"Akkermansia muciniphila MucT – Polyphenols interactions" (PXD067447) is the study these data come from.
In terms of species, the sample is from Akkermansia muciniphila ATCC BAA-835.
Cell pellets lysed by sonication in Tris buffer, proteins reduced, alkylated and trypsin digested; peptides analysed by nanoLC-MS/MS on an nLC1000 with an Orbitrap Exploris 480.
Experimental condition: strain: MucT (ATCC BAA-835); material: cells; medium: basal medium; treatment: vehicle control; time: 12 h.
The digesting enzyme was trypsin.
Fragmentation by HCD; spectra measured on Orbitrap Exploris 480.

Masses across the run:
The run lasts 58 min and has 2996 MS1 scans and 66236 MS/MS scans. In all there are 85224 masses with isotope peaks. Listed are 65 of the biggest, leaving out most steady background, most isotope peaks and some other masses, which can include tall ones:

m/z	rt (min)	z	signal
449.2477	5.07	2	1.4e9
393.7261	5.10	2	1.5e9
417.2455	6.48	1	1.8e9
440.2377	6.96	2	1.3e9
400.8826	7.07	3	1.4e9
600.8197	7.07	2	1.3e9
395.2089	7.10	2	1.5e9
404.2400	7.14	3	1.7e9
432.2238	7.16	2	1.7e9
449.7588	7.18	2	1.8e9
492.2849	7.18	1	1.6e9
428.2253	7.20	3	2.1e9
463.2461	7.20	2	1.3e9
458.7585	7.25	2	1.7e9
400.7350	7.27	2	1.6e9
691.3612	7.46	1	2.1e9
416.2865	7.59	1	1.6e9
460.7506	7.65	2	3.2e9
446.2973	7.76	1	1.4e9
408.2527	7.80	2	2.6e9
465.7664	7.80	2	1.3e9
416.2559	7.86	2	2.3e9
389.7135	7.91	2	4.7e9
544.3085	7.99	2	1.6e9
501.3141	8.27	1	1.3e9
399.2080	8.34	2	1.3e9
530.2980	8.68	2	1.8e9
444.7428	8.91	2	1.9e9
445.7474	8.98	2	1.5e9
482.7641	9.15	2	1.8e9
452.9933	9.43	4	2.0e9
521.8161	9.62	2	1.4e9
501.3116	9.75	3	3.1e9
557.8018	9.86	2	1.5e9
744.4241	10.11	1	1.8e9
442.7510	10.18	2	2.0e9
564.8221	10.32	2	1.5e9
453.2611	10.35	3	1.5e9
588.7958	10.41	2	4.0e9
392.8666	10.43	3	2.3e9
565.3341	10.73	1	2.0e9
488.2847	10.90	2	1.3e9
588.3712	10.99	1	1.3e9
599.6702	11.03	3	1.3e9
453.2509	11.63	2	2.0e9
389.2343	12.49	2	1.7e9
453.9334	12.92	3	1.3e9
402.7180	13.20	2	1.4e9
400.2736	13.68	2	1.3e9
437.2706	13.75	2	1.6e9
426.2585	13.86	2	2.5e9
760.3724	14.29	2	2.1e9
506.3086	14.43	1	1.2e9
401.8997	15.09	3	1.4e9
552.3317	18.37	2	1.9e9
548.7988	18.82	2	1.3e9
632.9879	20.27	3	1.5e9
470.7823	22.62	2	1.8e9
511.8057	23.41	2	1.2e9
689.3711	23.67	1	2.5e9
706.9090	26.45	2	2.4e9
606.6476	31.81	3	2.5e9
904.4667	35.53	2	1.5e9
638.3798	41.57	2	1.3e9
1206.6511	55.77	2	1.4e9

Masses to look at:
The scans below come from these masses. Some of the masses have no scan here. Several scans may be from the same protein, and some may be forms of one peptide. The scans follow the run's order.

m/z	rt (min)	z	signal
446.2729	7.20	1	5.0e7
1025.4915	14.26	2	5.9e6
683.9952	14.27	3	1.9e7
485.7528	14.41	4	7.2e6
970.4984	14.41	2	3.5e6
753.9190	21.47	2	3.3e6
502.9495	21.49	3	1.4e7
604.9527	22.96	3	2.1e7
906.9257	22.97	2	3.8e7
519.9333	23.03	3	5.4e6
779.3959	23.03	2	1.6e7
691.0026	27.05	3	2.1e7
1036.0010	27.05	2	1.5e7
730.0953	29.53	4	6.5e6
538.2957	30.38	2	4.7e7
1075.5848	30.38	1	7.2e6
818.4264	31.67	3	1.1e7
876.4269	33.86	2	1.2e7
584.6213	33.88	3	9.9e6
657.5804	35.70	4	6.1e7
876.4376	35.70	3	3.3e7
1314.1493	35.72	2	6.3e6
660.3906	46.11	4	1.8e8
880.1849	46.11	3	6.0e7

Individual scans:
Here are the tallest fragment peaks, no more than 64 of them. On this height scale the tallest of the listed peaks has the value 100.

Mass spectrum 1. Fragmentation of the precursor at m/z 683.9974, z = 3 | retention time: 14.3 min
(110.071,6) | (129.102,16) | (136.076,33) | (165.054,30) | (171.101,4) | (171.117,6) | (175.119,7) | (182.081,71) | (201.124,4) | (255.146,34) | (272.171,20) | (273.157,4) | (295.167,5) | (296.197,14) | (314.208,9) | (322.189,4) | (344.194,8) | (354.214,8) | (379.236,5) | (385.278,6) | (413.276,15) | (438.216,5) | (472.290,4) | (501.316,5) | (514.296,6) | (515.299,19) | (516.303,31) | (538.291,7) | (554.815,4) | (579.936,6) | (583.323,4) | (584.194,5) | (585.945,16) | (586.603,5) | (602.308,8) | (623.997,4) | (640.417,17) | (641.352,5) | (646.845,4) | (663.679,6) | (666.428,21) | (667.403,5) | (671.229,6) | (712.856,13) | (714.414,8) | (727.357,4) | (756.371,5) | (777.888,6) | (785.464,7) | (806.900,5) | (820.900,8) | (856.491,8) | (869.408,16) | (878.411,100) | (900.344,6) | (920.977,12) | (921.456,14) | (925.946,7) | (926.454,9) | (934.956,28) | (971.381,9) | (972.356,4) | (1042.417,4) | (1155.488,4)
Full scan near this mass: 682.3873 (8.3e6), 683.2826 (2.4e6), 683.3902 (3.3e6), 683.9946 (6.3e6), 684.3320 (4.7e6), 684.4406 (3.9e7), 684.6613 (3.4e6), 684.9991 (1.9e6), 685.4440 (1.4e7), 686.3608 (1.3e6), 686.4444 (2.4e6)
Assignment: SGKAKELAATQSHDSEDLY
Reliability: 99%
Fragment matches:
(110.071,6) immonium H | (129.102,16) ? | (136.076,33) immonium Y | (165.054,30) ? | (171.101,4) ? | (171.117,6) ? | (175.119,7) ? | (182.081,71) y1 | (201.124,4) ? | (255.146,34) b3-H2O | (272.171,20) ? | (273.157,4) b3 | (295.167,5) y2 | (296.197,14) ? | (314.208,9) ? | (322.189,4) ? | (344.194,8) b4 | (354.214,8) ? | (379.236,5) ? | (385.278,6) ? | (413.276,15) ? | (438.216,5) ? | (472.290,4) b5 | (501.316,5) ? | (514.296,6) ? | (515.299,19) ? | (516.303,31) ? | (538.291,7) ? | (554.815,4) ? | (579.936,6) ? | (583.323,4) b6-H2O | (584.194,5) ? | (585.945,16) ? | (586.603,5) ? | (602.308,8) ? | (623.997,4) ? | (640.417,17) ? | (641.352,5) ? | (646.845,4) ? | (663.679,6) ? | (666.428,21) ? | (667.403,5) ? | (671.229,6) ? | (712.856,13) b14^2 | (714.414,8) b7 | (727.357,4) ? | (756.371,5) b15^2 | (777.888,6) ? | (785.464,7) b8 | (806.900,5) ? | (820.900,8) b16^2 | (856.491,8) b9 | (869.408,16) b17-H2O^2 | (878.411,100) b17^2 | (900.344,6) ? | (920.977,12) ? | (921.456,14) ? | (925.946,7) b18-H2O^2 | (926.454,9) b18-NH3^2 | (934.956,28) b18^2 | (971.381,9) ? | (972.356,4) ? | (1042.417,4) ? | (1155.488,4) ?

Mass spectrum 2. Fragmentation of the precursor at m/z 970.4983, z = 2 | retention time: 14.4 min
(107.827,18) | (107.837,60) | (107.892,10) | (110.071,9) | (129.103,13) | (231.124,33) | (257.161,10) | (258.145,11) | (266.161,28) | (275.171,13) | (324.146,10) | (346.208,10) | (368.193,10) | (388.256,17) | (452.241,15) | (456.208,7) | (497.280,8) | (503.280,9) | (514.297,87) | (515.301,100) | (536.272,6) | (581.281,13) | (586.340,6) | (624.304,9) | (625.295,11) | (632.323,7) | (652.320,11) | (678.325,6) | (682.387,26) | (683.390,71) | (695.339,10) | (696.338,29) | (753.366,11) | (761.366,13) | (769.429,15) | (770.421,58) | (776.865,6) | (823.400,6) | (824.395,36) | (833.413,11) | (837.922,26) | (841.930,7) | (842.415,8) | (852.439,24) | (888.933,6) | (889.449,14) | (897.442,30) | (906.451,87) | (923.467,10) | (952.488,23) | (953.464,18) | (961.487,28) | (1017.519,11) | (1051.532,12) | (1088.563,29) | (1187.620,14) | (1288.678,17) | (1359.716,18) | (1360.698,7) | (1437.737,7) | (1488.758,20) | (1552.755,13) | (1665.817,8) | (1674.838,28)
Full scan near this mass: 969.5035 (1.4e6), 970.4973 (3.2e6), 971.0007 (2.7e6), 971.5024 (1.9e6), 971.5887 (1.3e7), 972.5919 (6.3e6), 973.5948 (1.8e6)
Assignment: KHWEATVAQKEEDLQK
Reliability: 99%
Fragment matches:
(107.827,18) ? | (107.837,60) ? | (107.892,10) ? | (110.071,9) immonium H | (129.103,13) y1-H2O | (231.124,33) ? | (257.161,10) y2-H2O | (258.145,11) y2-NH3 | (266.161,28) b2 | (275.171,13) y2 | (324.146,10) internal-HW | (346.208,10) ? | (368.193,10) ? | (388.256,17) y3 | (452.241,15) b3 | (456.208,7) ? | (497.280,8) ? | (503.280,9) y4 | (514.297,87) ? | (515.301,100) ? | (536.272,6) y9-NH3^2 | (581.281,13) b4 | (586.340,6) ? | (624.304,9) ? | (625.295,11) ? | (632.323,7) y5 | (652.320,11) b5 | (678.325,6) ? | (682.387,26) ? | (683.390,71) ? | (695.339,10) ? | (696.338,29) ? | (753.366,11) b6 | (761.366,13) y6 | (769.429,15) ? | (770.421,58) ? | (776.865,6) b13^2 | (823.400,6) ? | (824.395,36) b14-H2O^2 | (833.413,11) b14^2 | (837.922,26) y14^2 | (841.930,7) ? | (842.415,8) ? | (852.439,24) b7 | (888.933,6) b15-NH3^2 | (889.449,14) y7 | (897.442,30) b15^2 | (906.451,87) y15^2 | (923.467,10) b8 | (952.488,23) ? | (953.464,18) ? | (961.487,28) precursor-H2O^2 | (1017.519,11) y8 | (1051.532,12) b9 | (1088.563,29) y9 | (1187.620,14) y10 | (1288.678,17) y11 | (1359.716,18) y12 | (1360.698,7) ? | (1437.737,7) b12 | (1488.758,20) y13 | (1552.755,13) b13 | (1665.817,8) b14 | (1674.838,28) y14

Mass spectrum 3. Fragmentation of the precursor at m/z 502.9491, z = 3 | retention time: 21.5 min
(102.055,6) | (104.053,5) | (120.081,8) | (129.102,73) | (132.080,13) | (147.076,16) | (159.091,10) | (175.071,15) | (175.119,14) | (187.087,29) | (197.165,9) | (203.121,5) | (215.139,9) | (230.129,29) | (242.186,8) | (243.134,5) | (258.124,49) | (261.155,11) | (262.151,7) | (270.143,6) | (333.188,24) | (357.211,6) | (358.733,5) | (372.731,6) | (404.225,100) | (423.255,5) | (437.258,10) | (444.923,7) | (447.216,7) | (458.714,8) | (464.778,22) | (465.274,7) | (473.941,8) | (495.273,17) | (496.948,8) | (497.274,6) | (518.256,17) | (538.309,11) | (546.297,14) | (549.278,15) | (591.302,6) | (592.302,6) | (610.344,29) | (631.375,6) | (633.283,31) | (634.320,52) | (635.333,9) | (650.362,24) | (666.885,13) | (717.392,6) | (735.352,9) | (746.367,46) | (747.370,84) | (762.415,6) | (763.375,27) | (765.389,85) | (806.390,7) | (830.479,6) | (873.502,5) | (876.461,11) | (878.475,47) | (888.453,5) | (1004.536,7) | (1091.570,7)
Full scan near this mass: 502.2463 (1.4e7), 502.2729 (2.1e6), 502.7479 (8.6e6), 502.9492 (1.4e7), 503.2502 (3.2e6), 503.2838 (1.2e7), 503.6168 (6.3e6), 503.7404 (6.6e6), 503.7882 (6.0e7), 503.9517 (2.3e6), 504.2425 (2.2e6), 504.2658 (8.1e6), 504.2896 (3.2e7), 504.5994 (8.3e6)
Assignment: SSLKSKLEMVAASR
Reliability: 99%
Fragment matches:
(102.055,6) immonium E | (104.053,5) immonium M | (120.081,8) ? | (129.102,73) ? | (132.080,13) ? | (147.076,16) a2 | (159.091,10) ? | (175.071,15) b2 | (175.119,14) y1 | (187.087,29) ? | (197.165,9) ? | (203.121,5) ? | (215.139,9) ? | (230.129,29) ? | (242.186,8) ? | (243.134,5) ? | (258.124,49) ? | (261.155,11) ? | (262.151,7) y2 | (270.143,6) b3-H2O | (333.188,24) y3 | (357.211,6) ? | (358.733,5) ? | (372.731,6) b7^2 | (404.225,100) y4 | (423.255,5) ? | (437.258,10) b8^2 | (444.923,7) y12^3 | (447.216,7) ? | (458.714,8) ? | (464.778,22) ? | (465.274,7) ? | (473.941,8) ? | (495.273,17) ? | (496.948,8) precursor-H2O^3 | (497.274,6) precursor-NH3^3 | (518.256,17) ? | (538.309,11) ? | (546.297,14) y10^2 | (549.278,15) ? | (591.302,6) ? | (592.302,6) ? | (610.344,29) y11^2 | (631.375,6) b6 | (633.283,31) ? | (634.320,52) ? | (635.333,9) ? | (650.362,24) ? | (666.885,13) y12^2 | (717.392,6) ? | (735.352,9) ? | (746.367,46) ? | (747.370,84) ? | (762.415,6) ? | (763.375,27) y7 | (765.389,85) ? | (806.390,7) ? | (830.479,6) ? | (873.502,5) b8 | (876.461,11) y8 | (878.475,47) ? | (888.453,5) ? | (1004.536,7) b9 | (1091.570,7) ?
Likely co-fragmented peptide: AWLDAGEGGK/2 at m/z 502.25, with b2 at 258.124 | y3 at 261.155 | y5 at 447.216 | y6 at 518.256 | y7 at 633.283 | y8 at 746.367

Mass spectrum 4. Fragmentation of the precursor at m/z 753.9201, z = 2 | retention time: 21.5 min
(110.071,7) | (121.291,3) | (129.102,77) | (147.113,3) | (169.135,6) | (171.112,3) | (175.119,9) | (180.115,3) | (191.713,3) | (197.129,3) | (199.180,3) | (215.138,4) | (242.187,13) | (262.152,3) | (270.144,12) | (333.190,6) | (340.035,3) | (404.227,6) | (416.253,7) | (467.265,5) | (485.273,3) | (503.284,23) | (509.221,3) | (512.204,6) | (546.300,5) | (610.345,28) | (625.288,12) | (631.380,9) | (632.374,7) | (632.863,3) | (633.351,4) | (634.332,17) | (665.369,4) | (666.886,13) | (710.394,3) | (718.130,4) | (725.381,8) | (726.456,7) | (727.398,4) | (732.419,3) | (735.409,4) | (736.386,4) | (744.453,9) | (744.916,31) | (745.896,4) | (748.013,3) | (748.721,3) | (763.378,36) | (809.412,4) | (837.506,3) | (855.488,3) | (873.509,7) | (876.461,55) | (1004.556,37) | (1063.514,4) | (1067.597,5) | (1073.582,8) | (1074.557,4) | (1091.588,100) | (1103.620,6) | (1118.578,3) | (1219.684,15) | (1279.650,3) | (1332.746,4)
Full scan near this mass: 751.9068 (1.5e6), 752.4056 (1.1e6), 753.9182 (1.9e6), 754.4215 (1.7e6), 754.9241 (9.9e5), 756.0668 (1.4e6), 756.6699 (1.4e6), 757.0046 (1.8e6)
Same neutral mass as scan 3, in a different charge state and at about the same time. The peaks in common include scan 3's y2, y3, y4, y7, y8, y10^2, y11^2 and y12^2.
Assignment: SSLKSKLEMVAASR
Reliability: 99%
Fragment matches:
(110.071,7) ? | (121.291,3) ? | (129.102,77) ? | (147.113,3) ? | (169.135,6) ? | (171.112,3) internal-VA | (175.119,9) y1 | (180.115,3) ? | (191.713,3) ? | (197.129,3) ? | (199.180,3) ? | (215.138,4) ? | (242.187,13) internal-LK | (262.152,3) y2 | (270.144,12) b3-H2O | (333.190,6) y3 | (340.035,3) ? | (404.227,6) y4 | (416.253,7) b4 | (467.265,5) ? | (485.273,3) b5-H2O | (503.284,23) b5 | (509.221,3) ? | (512.204,6) ? | (546.300,5) y10^2 | (610.345,28) y11^2 | (625.288,12) ? | (631.380,9) b6 | (632.374,7) ? | (632.863,3) ? | (633.351,4) ? | (634.332,17) y6 | (665.369,4) ? | (666.886,13) y12^2 | (710.394,3) y13^2 | (718.130,4) ? | (725.381,8) ? | (726.456,7) b7-H2O | (727.398,4) ? | (732.419,3) ? | (735.409,4) ? | (736.386,4) ? | (744.453,9) b7 | (744.916,31) precursor-H2O^2 | (745.896,4) ? | (748.013,3) ? | (748.721,3) ? | (763.378,36) y7 | (809.412,4) ? | (837.506,3) ? | (855.488,3) b8-H2O | (873.509,7) b8 | (876.461,55) y8 | (1004.556,37) b9 | (1063.514,4) ? | (1067.597,5) ? | (1073.582,8) y10-H2O | (1074.557,4) y10-NH3 | (1091.588,100) y10 | (1103.620,6) b10 | (1118.578,3) ? | (1219.684,15) y11 | (1279.650,3) ? | (1332.746,4) ?

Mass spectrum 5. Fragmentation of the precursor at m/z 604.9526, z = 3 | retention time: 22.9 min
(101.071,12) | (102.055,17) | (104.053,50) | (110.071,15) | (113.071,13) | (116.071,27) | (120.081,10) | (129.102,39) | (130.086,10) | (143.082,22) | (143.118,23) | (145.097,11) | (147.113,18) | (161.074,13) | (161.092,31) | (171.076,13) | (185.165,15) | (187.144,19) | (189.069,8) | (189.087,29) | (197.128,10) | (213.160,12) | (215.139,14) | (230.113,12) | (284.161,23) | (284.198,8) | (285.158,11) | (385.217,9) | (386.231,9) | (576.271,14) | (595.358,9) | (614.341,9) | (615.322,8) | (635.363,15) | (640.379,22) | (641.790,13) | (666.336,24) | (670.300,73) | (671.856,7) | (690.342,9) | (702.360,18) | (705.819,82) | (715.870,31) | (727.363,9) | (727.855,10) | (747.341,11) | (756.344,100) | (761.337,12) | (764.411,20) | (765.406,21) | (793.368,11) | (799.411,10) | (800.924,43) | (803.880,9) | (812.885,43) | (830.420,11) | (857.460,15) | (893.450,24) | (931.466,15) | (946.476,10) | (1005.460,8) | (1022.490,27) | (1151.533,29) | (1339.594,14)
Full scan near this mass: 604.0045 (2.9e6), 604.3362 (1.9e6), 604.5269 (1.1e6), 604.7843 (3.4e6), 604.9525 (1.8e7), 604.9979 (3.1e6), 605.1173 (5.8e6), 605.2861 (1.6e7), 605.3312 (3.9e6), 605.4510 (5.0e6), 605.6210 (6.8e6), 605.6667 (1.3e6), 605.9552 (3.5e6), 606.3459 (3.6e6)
Assignment: STLTAGMEEEEFRNAK
Reliability: 99%
Fragment matches:
(101.071,12) ? | (102.055,17) immonium E | (104.053,50) immonium M | (110.071,15) ? | (113.071,13) ? | (116.071,27) ? | (120.081,10) immonium F | (129.102,39) y1-H2O | (130.086,10) y1-NH3 | (143.082,22) ? | (143.118,23) ? | (145.097,11) ? | (147.113,18) y1 | (161.074,13) internal-GM-CO | (161.092,31) a2 | (171.076,13) b2-H2O | (185.165,15) ? | (187.144,19) internal-TL-CO | (189.069,8) internal-GM | (189.087,29) b2 | (197.128,10) internal-TL-H2O | (213.160,12) ? | (215.139,14) internal-TL | (230.113,12) internal-TAG | (284.161,23) b3-H2O | (284.198,8) ? | (285.158,11) ? | (385.217,9) ? | (386.231,9) ? | (576.271,14) y9^2 | (595.358,9) ? | (614.341,9) ? | (615.322,8) ? | (635.363,15) y5 | (640.379,22) ? | (641.790,13) y10^2 | (666.336,24) ? | (670.300,73) y11^2 | (671.856,7) ? | (690.342,9) ? | (702.360,18) ? | (705.819,82) y12^2 | (715.870,31) ? | (727.363,9) ? | (727.855,10) ? | (747.341,11) y13-H2O^2 | (756.344,100) y13^2 | (761.337,12) ? | (764.411,20) y6 | (765.406,21) ? | (793.368,11) ? | (799.411,10) ? | (800.924,43) ? | (803.880,9) y14-H2O^2 | (812.885,43) y14^2 | (830.420,11) ? | (857.460,15) ? | (893.450,24) y7 | (931.466,15) ? | (946.476,10) ? | (1005.460,8) y8-NH3 | (1022.490,27) y8 | (1151.533,29) y9 | (1339.594,14) y11

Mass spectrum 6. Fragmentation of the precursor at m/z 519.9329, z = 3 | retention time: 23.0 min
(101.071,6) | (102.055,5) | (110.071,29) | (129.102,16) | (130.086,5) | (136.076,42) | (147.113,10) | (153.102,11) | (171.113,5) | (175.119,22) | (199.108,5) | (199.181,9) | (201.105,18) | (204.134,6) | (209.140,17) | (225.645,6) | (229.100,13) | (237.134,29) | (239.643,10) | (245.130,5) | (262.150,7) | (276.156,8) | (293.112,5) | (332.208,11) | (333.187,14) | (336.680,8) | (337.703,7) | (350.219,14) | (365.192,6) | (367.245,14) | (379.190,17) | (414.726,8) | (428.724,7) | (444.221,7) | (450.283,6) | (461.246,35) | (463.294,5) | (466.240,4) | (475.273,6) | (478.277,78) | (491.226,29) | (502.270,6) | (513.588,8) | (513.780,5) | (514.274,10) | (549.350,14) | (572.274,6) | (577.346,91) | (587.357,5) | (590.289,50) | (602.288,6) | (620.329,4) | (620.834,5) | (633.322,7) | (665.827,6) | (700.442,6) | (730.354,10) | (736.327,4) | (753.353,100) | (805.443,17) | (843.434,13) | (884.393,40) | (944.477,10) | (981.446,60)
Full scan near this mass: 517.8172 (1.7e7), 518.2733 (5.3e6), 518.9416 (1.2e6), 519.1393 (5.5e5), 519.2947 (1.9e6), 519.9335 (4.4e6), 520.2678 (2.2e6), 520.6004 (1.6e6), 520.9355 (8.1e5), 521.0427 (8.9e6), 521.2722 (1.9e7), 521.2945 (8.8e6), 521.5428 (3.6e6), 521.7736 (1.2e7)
Assignment: HVLQVPMYEQASR
Reliability: 99%
Fragment matches:
(101.071,6) immonium Q | (102.055,5) immonium E | (110.071,29) immonium H | (129.102,16) ? | (130.086,5) ? | (136.076,42) immonium Y | (147.113,10) ? | (153.102,11) ? | (171.113,5) ? | (175.119,22) y1 | (199.108,5) ? | (199.181,9) ? | (201.105,18) internal-PM-CO | (204.134,6) ? | (209.140,17) a2 | (225.645,6) ? | (229.100,13) internal-PM | (237.134,29) b2 | (239.643,10) b4^2 | (245.130,5) ? | (262.150,7) y2 | (276.156,8) ? | (293.112,5) internal-YE | (332.208,11) b3-H2O | (333.187,14) y3 | (336.680,8) ? | (337.703,7) b6^2 | (350.219,14) b3 | (365.192,6) ? | (367.245,14) ? | (379.190,17) ? | (414.726,8) ? | (428.724,7) ? | (444.221,7) y4-NH3 | (450.283,6) a4 | (461.246,35) y4 | (463.294,5) ? | (466.240,4) ? | (475.273,6) ? | (478.277,78) b4 | (491.226,29) y8^2 | (502.270,6) ? | (513.588,8) ? | (513.780,5) ? | (514.274,10) ? | (549.350,14) a5 | (572.274,6) y5-H2O | (577.346,91) b5 | (587.357,5) ? | (590.289,50) y5 | (602.288,6) ? | (620.329,4) ? | (620.834,5) ? | (633.322,7) ? | (665.827,6) ? | (700.442,6) ? | (730.354,10) ? | (736.327,4) y6-NH3 | (753.353,100) y6 | (805.443,17) b7 | (843.434,13) ? | (884.393,40) y7 | (944.477,10) ? | (981.446,60) y8

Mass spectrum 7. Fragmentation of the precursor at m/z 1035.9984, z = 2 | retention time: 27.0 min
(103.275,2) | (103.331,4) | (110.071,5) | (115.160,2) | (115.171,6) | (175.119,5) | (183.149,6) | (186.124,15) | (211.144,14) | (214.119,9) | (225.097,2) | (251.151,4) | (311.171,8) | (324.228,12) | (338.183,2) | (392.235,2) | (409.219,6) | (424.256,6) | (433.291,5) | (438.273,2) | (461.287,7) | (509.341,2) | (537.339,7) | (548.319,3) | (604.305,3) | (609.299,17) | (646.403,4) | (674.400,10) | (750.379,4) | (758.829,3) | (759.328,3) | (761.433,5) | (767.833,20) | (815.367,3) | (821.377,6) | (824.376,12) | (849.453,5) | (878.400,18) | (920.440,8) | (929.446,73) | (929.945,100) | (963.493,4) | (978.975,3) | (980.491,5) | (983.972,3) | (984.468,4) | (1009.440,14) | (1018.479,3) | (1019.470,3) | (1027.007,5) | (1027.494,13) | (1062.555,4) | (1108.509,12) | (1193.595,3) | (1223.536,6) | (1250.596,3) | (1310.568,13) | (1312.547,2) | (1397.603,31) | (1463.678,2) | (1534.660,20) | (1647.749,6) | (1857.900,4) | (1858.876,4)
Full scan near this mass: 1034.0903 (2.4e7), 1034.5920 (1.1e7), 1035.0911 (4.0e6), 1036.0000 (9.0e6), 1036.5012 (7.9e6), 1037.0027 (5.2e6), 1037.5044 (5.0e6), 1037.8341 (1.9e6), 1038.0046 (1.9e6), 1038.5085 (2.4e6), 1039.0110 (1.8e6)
Assignment: NVPILHSSDVMGPDAEAYR
Reliability: 99%
Fragment matches:
(103.275,2) ? | (103.331,4) ? | (110.071,5) immonium H | (115.160,2) ? | (115.171,6) ? | (175.119,5) y1 | (183.149,6) internal-PI-CO | (186.124,15) a2 | (211.144,14) internal-PI | (214.119,9) b2 | (225.097,2) internal-HS | (251.151,4) internal-LH | (311.171,8) b3 | (324.228,12) internal-PIL | (338.183,2) y2 | (392.235,2) ? | (409.219,6) y3 | (424.256,6) b4 | (433.291,5) ? | (438.273,2) ? | (461.287,7) internal-PILH | (509.341,2) a5 | (537.339,7) b5 | (548.319,3) internal-PILHS | (604.305,3) ? | (609.299,17) y5 | (646.403,4) a6 | (674.400,10) b6 | (750.379,4) ? | (758.829,3) y14-H2O^2 | (759.328,3) y14-H2O^2 M+1 | (761.433,5) b7 | (767.833,20) y14^2 | (815.367,3) y15-H2O^2 | (821.377,6) y7 | (824.376,12) y15^2 | (849.453,5) ? | (878.400,18) y8 | (920.440,8) y17-H2O^2 | (929.446,73) y17^2 | (929.945,100) y17^2 M+1 | (963.493,4) b9 | (978.975,3) y18^2 | (980.491,5) ? | (983.972,3) ? | (984.468,4) ? | (1009.440,14) y9 | (1018.479,3) ? | (1019.470,3) ? | (1027.007,5) ? | (1027.494,13) precursor-NH3^2 | (1062.555,4) b10 | (1108.509,12) y10 | (1193.595,3) b11 | (1223.536,6) y11 | (1250.596,3) ? | (1310.568,13) y12 | (1312.547,2) ? | (1397.603,31) y13 | (1463.678,2) ? | (1534.660,20) y14 | (1647.749,6) y15 | (1857.900,4) ? | (1858.876,4) ?

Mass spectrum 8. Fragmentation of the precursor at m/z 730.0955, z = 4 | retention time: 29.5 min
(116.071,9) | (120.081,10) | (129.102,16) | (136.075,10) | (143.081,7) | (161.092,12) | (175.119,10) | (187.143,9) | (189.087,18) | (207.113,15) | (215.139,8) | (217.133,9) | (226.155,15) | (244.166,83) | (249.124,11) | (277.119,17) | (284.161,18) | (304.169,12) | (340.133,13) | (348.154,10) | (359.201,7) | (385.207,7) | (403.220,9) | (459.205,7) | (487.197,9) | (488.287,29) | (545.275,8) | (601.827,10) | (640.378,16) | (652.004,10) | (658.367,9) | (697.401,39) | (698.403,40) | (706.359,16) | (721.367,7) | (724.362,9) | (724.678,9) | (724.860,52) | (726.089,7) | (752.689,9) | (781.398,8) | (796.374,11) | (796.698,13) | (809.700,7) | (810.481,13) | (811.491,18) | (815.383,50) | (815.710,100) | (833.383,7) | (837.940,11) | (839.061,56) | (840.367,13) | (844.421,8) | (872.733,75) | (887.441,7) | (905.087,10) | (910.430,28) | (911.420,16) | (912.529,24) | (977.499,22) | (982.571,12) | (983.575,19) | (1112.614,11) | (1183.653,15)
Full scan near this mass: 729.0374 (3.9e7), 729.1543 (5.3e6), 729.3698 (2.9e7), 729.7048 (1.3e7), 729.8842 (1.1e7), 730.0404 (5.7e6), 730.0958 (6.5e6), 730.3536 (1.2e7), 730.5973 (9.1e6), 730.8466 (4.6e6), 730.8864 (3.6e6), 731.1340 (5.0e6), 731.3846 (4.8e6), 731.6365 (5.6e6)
Assignment: STLTAGMEEEEFRNAKAQAMDFERR
Reliability: 90%
Fragment matches:
(116.071,9) ? | (120.081,10) immonium F | (129.102,16) ? | (136.075,10) ? | (143.081,7) ? | (161.092,12) a2 | (175.119,10) y1 | (187.143,9) ? | (189.087,18) b2 | (207.113,15) ? | (215.139,8) ? | (217.133,9) ? | (226.155,15) ? | (244.166,83) ? | (249.124,11) ? | (277.119,17) ? | (284.161,18) b3-H2O | (304.169,12) y4^2 | (340.133,13) ? | (348.154,10) ? | (359.201,7) ? | (385.207,7) b4-H2O | (403.220,9) b4 | (459.205,7) ? | (487.197,9) ? | (488.287,29) ? | (545.275,8) ? | (601.827,10) ? | (640.378,16) ? | (652.004,10) ? | (658.367,9) ? | (697.401,39) ? | (698.403,40) ? | (706.359,16) ? | (721.367,7) ? | (724.362,9) ? | (724.678,9) ? | (724.860,52) ? | (726.089,7) ? | (752.689,9) y18^3 | (781.398,8) ? | (796.374,11) y19^3 | (796.698,13) ? | (809.700,7) ? | (810.481,13) ? | (811.491,18) ? | (815.383,50) y20^3 | (815.710,100) y20^3 M+1 | (833.383,7) ? | (837.940,11) ? | (839.061,56) y21^3 | (840.367,13) ? | (844.421,8) ? | (872.733,75) y22^3 | (887.441,7) ? | (905.087,10) ? | (910.430,28) y23^3 | (911.420,16) ? | (912.529,24) ? | (977.499,22) ? | (982.571,12) ? | (983.575,19) ? | (1112.614,11) ? | (1183.653,15) ?
Likely co-fragmented peptide: FEAEATLGPLASPR/2 at m/z 729.89, with b2 at 277.119 | b3 at 348.154 | y3 at 359.201 | y6 at 640.378 | y7 at 697.401 | y8 at 810.481 | y10 at 982.571

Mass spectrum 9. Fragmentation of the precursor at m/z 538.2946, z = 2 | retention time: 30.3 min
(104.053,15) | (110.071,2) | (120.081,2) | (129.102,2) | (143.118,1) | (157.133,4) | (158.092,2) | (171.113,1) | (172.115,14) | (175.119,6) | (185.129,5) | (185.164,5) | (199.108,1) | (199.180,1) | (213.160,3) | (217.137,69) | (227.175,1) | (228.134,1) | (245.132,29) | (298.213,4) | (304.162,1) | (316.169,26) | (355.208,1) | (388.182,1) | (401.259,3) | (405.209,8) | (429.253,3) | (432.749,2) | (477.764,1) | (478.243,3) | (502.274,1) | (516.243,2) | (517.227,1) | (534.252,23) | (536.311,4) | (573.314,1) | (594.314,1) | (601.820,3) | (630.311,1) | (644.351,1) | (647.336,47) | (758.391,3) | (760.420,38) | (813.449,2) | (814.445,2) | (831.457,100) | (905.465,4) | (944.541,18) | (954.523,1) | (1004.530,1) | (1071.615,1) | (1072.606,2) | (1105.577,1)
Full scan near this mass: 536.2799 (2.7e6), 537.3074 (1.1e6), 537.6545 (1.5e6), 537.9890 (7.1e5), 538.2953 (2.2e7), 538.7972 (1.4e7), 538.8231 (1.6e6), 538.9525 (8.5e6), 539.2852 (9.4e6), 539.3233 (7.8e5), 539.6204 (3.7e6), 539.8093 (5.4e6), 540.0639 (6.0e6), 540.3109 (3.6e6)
Assignment: MLALLETER
Reliability: 99%
Fragment matches:
(104.053,15) immonium M | (110.071,2) ? | (120.081,2) ? | (129.102,2) ? | (143.118,1) ? | (157.133,4) internal-LA-CO | (158.092,2) y1-NH3 | (171.113,1) ? | (172.115,14) ? | (175.119,6) y1 | (185.129,5) internal-LA | (185.164,5) ? | (199.108,1) ? | (199.180,1) internal-LL-CO | (213.160,3) ? | (217.137,69) a2 | (227.175,1) internal-LL | (228.134,1) ? | (245.132,29) b2 | (298.213,4) internal-LAL | (304.162,1) y2 | (316.169,26) b3 | (355.208,1) ? | (388.182,1) y3-NH3 | (401.259,3) a4 | (405.209,8) y3 | (429.253,3) b4 | (432.749,2) ? | (477.764,1) ? | (478.243,3) ? | (502.274,1) ? | (516.243,2) y4-H2O | (517.227,1) y4-NH3 | (534.252,23) y4 | (536.311,4) ? | (573.314,1) ? | (594.314,1) ? | (601.820,3) ? | (630.311,1) y5-NH3 | (644.351,1) ? | (647.336,47) y5 | (758.391,3) ? | (760.420,38) y6 | (813.449,2) y7-H2O | (814.445,2) y7-H2O M+1 | (831.457,100) y7 | (905.465,4) ? | (944.541,18) y8 | (954.523,1) ? | (1004.530,1) ? | (1071.615,1) ? | (1072.606,2) ? | (1105.577,1) ?
Likely co-fragmented peptide: GGINAPTVFNAAFHAK/3 at m/z 538.95, with b3 at 228.134 | y3 at 355.208 | y4 at 502.274 | y5 at 573.314 | y6 at 644.351 | y7 at 758.391 | y8 at 905.465 | y9 at 1004.530 | y10 at 1105.577

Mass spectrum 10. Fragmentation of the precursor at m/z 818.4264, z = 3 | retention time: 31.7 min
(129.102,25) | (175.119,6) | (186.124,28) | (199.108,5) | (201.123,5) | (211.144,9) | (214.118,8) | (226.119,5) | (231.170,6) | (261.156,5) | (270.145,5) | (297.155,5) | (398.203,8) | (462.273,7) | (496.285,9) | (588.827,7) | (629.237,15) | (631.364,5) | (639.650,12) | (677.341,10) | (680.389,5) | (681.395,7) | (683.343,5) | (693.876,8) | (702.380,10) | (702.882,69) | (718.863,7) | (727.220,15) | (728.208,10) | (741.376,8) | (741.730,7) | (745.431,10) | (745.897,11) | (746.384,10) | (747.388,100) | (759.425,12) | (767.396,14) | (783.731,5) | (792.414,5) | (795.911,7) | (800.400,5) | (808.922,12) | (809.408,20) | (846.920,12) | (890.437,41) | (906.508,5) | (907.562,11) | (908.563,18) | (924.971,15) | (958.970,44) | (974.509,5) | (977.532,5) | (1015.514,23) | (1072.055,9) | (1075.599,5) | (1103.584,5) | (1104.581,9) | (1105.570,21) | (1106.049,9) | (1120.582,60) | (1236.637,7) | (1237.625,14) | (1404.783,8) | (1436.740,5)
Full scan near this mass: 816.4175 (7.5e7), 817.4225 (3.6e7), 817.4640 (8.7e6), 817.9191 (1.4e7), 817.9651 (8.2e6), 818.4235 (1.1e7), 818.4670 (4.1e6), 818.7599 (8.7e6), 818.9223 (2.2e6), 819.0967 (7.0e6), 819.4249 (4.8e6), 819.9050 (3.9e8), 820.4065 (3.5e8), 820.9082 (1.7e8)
Relative to scan 7, this peptide measures about 382.28 Da heavier. Recurring here: that scan's b2 and y1. Shifted by that mass, divided by the ion's charge: that scan's y14^2 to 958.970 (y17^2 here), y15^2 to 1015.514 (y18^2 here), y17^2 to 1120.582 (y20^2 here).
Assignment: NVPILHSSDVMGPDAEAYRILR
Reliability: 90%
Fragment matches:
(129.102,25) ? | (175.119,6) y1 | (186.124,28) a2 | (199.108,5) ? | (201.123,5) ? | (211.144,9) ? | (214.118,8) b2 | (226.119,5) ? | (231.170,6) ? | (261.156,5) ? | (270.145,5) ? | (297.155,5) ? | (398.203,8) ? | (462.273,7) ? | (496.285,9) y8^2 | (588.827,7) ? | (629.237,15) ? | (631.364,5) ? | (639.650,12) ? | (677.341,10) ? | (680.389,5) ? | (681.395,7) ? | (683.343,5) ? | (693.876,8) ? | (702.380,10) ? | (702.882,69) ? | (718.863,7) ? | (727.220,15) ? | (728.208,10) ? | (741.376,8) ? | (741.730,7) ? | (745.431,10) ? | (745.897,11) y13^2 | (746.384,10) ? | (747.388,100) y20^3 | (759.425,12) ? | (767.396,14) ? | (783.731,5) ? | (792.414,5) ? | (795.911,7) ? | (800.400,5) ? | (808.922,12) ? | (809.408,20) ? | (846.920,12) y15^2 | (890.437,41) y16^2 | (906.508,5) ? | (907.562,11) ? | (908.563,18) ? | (924.971,15) ? | (958.970,44) y17^2 | (974.509,5) ? | (977.532,5) ? | (1015.514,23) y18^2 | (1072.055,9) y19^2 | (1075.599,5) ? | (1103.584,5) ? | (1104.581,9) ? | (1105.570,21) ? | (1106.049,9) ? | (1120.582,60) y20^2 | (1236.637,7) ? | (1237.625,14) ? | (1404.783,8) ? | (1436.740,5) ?

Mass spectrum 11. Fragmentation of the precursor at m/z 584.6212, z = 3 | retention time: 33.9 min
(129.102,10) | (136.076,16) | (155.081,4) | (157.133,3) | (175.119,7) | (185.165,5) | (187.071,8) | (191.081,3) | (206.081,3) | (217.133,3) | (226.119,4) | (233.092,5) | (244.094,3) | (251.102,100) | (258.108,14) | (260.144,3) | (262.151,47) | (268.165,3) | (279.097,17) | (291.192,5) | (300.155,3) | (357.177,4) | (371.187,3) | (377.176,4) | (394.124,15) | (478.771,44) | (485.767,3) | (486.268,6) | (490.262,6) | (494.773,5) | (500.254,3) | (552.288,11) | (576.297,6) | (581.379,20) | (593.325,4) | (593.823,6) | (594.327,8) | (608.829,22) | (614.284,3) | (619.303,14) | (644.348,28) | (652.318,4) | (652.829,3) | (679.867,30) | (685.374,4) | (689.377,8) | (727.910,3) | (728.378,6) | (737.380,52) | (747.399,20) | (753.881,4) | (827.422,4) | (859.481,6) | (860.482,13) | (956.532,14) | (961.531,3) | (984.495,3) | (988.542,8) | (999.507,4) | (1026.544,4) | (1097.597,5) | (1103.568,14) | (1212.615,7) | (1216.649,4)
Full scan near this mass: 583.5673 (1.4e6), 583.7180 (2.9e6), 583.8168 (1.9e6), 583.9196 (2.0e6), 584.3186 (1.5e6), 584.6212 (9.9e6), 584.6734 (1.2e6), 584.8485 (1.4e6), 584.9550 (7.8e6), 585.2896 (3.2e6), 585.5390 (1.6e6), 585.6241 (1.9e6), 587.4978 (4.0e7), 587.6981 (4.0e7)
Assignment: DYDAALDQLKELDSR
Reliability: 99%
Fragment matches:
(129.102,10) ? | (136.076,16) immonium Y | (155.081,4) ? | (157.133,3) ? | (175.119,7) y1 | (185.165,5) ? | (187.071,8) internal-DA | (191.081,3) ? | (206.081,3) ? | (217.133,3) ? | (226.119,4) ? | (233.092,5) ? | (244.094,3) internal-DQ | (251.102,100) a2 | (258.108,14) internal-DAA | (260.144,3) ? | (262.151,47) y2 | (268.165,3) ? | (279.097,17) b2 | (291.192,5) ? | (300.155,3) internal-ALD | (357.177,4) internal-LDQ | (371.187,3) ? | (377.176,4) y3 | (394.124,15) b3 | (478.771,44) ? | (485.767,3) y8-H2O^2 | (486.268,6) ? | (490.262,6) y4 | (494.773,5) y8^2 | (500.254,3) ? | (552.288,11) y9^2 | (576.297,6) ? | (581.379,20) ? | (593.325,4) ? | (593.823,6) ? | (594.327,8) ? | (608.829,22) y10^2 | (614.284,3) ? | (619.303,14) y5 | (644.348,28) y11^2 | (652.318,4) ? | (652.829,3) ? | (679.867,30) y12^2 | (685.374,4) ? | (689.377,8) ? | (727.910,3) ? | (728.378,6) y13-H2O^2 | (737.380,52) y13^2 | (747.399,20) y6 | (753.881,4) ? | (827.422,4) ? | (859.481,6) ? | (860.482,13) y7 | (956.532,14) ? | (961.531,3) ? | (984.495,3) ? | (988.542,8) y8 | (999.507,4) ? | (1026.544,4) ? | (1097.597,5) ? | (1103.568,14) y9 | (1212.615,7) ? | (1216.649,4) y10

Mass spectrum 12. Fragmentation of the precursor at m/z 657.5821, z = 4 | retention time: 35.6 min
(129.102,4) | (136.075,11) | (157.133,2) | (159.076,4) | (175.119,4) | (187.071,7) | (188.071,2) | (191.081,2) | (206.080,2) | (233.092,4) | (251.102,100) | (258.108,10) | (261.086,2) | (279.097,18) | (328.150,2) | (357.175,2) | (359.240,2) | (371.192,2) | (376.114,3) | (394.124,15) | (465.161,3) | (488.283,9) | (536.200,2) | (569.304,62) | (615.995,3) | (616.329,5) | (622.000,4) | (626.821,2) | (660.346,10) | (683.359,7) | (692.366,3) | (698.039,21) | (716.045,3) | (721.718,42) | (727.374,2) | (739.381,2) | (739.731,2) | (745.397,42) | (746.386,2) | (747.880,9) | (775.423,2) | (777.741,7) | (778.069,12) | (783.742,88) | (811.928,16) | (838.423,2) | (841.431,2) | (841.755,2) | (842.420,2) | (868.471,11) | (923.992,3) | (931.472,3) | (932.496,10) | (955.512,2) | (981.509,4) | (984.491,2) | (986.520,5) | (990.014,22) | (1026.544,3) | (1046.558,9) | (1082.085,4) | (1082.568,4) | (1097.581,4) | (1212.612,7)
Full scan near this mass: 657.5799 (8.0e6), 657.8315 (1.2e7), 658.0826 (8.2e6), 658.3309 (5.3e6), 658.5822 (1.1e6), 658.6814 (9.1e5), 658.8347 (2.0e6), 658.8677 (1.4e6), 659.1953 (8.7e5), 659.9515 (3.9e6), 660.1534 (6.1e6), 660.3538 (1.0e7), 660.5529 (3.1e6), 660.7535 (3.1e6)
Against scan 11, this peptide measures about 875.46 Da heavier. The peaks in common include scan 11's b2, b3 and y1. Moved by the same mass, divided by the ion's charge: scan 11's y8^2 to 932.496 (y15^2 here), y9^2 to 990.014 (y16^2 here), y10^2 to 1046.558 (y17^2 here).
Assignment: DYDAALDQLKELDSRYKDEIAR
Reliability: 99%
Fragment matches:
(129.102,4) ? | (136.075,11) immonium Y | (157.133,2) ? | (159.076,4) internal-DA-CO | (175.119,4) y1 | (187.071,7) internal-DA | (188.071,2) ? | (191.081,2) ? | (206.080,2) ? | (233.092,4) ? | (251.102,100) a2 | (258.108,10) internal-DAA | (261.086,2) b2-H2O | (279.097,18) b2 | (328.150,2) ? | (357.175,2) internal-LDQ | (359.240,2) y3 | (371.192,2) internal-DAAL | (376.114,3) b3-H2O | (394.124,15) b3 | (465.161,3) b4 | (488.283,9) y4 | (536.200,2) b5 | (569.304,62) y9^2 | (615.995,3) ? | (616.329,5) ? | (622.000,4) y15^3 | (626.821,2) y10^2 | (660.346,10) y16^3 | (683.359,7) y11^2 | (692.366,3) ? | (698.039,21) y17^3 | (716.045,3) ? | (721.718,42) y18^3 | (727.374,2) ? | (739.381,2) ? | (739.731,2) ? | (745.397,42) y19^3 | (746.386,2) ? | (747.880,9) y12^2 | (775.423,2) ? | (777.741,7) ? | (778.069,12) ? | (783.742,88) y20^3 | (811.928,16) y13^2 | (838.423,2) ? | (841.431,2) ? | (841.755,2) ? | (842.420,2) ? | (868.471,11) y14^2 | (923.992,3) y15-NH3^2 | (931.472,3) ? | (932.496,10) y15^2 | (955.512,2) ? | (981.509,4) y16-NH3^2 | (984.491,2) ? | (986.520,5) ? | (990.014,22) y16^2 | (1026.544,3) ? | (1046.558,9) y17^2 | (1082.085,4) ? | (1082.568,4) ? | (1097.581,4) ? | (1212.612,7) ?
Likely co-fragmented peptide: TPEPNPFLGWR/2 at m/z 657.34, with b3 at 328.150 | y6 at 775.423 | y8 at 986.520 | y10 at 1212.612

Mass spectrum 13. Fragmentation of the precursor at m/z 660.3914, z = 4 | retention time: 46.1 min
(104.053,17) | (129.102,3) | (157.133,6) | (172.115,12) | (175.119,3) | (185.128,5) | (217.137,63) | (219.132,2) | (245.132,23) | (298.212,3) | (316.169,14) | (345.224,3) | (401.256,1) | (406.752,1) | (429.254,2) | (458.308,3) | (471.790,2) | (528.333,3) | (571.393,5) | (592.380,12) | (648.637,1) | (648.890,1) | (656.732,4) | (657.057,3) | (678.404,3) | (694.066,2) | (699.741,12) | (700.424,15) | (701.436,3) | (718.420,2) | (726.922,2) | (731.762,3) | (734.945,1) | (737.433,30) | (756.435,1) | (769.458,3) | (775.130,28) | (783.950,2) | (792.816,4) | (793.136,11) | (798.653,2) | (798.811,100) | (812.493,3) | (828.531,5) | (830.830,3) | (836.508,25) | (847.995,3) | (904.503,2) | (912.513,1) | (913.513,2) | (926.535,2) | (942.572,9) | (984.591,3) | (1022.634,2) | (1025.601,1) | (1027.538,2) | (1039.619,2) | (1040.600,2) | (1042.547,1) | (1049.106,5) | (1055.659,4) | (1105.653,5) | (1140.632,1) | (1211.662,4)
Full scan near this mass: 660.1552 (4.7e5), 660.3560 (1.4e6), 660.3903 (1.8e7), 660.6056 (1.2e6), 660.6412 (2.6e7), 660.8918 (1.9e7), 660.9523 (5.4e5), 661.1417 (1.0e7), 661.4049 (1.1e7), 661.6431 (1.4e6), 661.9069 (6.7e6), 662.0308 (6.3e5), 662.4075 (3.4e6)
Against scan 9, this peptide measures about 1562.96 Da heavier. The peaks in common include that scan's b2, b3, b4 and y1.
Assignment: MLALLETERILGDKLNKELIGLR
Reliability: 99%
Fragment matches:
(104.053,17) immonium M | (129.102,3) ? | (157.133,6) internal-LA-CO | (172.115,12) ? | (175.119,3) y1 | (185.128,5) internal-LA | (217.137,63) a2 | (219.132,2) ? | (245.132,23) b2 | (298.212,3) internal-LAL | (316.169,14) b3 | (345.224,3) y3 | (401.256,1) a4 | (406.752,1) ? | (429.254,2) b4 | (458.308,3) y4 | (471.790,2) y8^2 | (528.333,3) y9^2 | (571.393,5) y5 | (592.380,12) y10^2 | (648.637,1) ? | (648.890,1) ? | (656.732,4) y17^3 | (657.057,3) ? | (678.404,3) y12^2 | (694.066,2) ? | (699.741,12) y18^3 | (700.424,15) ? | (701.436,3) ? | (718.420,2) ? | (726.922,2) ? | (731.762,3) ? | (734.945,1) y13^2 | (737.433,30) y19^3 | (756.435,1) ? | (769.458,3) ? | (775.130,28) y20^3 | (783.950,2) ? | (792.816,4) ? | (793.136,11) ? | (798.653,2) ? | (798.811,100) y21^3 | (812.493,3) ? | (828.531,5) y7 | (830.830,3) ? | (836.508,25) y22^3 | (847.995,3) ? | (904.503,2) ? | (912.513,1) ? | (913.513,2) ? | (926.535,2) ? | (942.572,9) y8 | (984.591,3) y17^2 | (1022.634,2) ? | (1025.601,1) ? | (1027.538,2) ? | (1039.619,2) ? | (1040.600,2) y18-NH3^2 | (1042.547,1) ? | (1049.106,5) y18^2 | (1055.659,4) y9 | (1105.653,5) y19^2 | (1140.632,1) ? | (1211.662,4) ?

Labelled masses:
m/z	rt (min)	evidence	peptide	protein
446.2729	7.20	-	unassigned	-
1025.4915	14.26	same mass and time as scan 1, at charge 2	SGKAKELAATQSHDSEDLY	Capsular exopolysaccharide family (B2UKW3)
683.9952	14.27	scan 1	SGKAKELAATQSHDSEDLY	Capsular exopolysaccharide family (B2UKW3)
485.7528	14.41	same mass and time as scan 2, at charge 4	KHWEATVAQKEEDLQK	Capsular exopolysaccharide family (B2UKW3)
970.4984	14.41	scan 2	KHWEATVAQKEEDLQK	Capsular exopolysaccharide family (B2UKW3)
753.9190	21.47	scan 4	SSLKSKLEMVAASR	Capsular exopolysaccharide family (B2UKW3)
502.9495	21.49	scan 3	SSLKSKLEMVAASR	Capsular exopolysaccharide family (B2UKW3)
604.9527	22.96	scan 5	STLTAGMEEEEFRNAK	Capsular exopolysaccharide family (B2UKW3)
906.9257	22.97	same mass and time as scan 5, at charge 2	STLTAGMEEEEFRNAK	Capsular exopolysaccharide family (B2UKW3)
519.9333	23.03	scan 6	HVLQVPMYEQASR	Capsular exopolysaccharide family (B2UKW3)
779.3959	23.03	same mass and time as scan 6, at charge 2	HVLQVPMYEQASR	Capsular exopolysaccharide family (B2UKW3)
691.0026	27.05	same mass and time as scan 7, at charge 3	NVPILHSSDVMGPDAEAYR	Capsular exopolysaccharide family (B2UKW3)
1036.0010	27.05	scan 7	NVPILHSSDVMGPDAEAYR	Capsular exopolysaccharide family (B2UKW3)
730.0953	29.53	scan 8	STLTAGMEEEEFRNAKAQAMDFERR	Capsular exopolysaccharide family (B2UKW3)
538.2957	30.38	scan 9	MLALLETER	Capsular exopolysaccharide family (B2UKW3)
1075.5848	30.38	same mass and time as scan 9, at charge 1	MLALLETER	Capsular exopolysaccharide family (B2UKW3)
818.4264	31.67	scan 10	NVPILHSSDVMGPDAEAYRILR	Capsular exopolysaccharide family (B2UKW3)
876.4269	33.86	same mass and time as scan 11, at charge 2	DYDAALDQLKELDSR	Capsular exopolysaccharide family (B2UKW3)
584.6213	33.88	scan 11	DYDAALDQLKELDSR	Capsular exopolysaccharide family (B2UKW3)
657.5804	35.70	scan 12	DYDAALDQLKELDSRYKDEIAR	Capsular exopolysaccharide family (B2UKW3)
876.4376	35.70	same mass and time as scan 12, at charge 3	DYDAALDQLKELDSRYKDEIAR	Capsular exopolysaccharide family (B2UKW3)
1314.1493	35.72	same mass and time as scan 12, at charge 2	DYDAALDQLKELDSRYKDEIAR	Capsular exopolysaccharide family (B2UKW3)
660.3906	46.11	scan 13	MLALLETERILGDKLNKELIGLR	Capsular exopolysaccharide family (B2UKW3)
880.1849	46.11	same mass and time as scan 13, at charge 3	MLALLETERILGDKLNKELIGLR	Capsular exopolysaccharide family (B2UKW3)

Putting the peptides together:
- Scans 1, 2, 3, 4, 5, 6, 7, 8, 9, 10, 11, 12 and 13: 12 peptides of Capsular exopolysaccharide family (Amuc_1413, B2UKW3). These scans cover residues 218-242, 310-397, 472-493 and 717-735 of its 735 residues.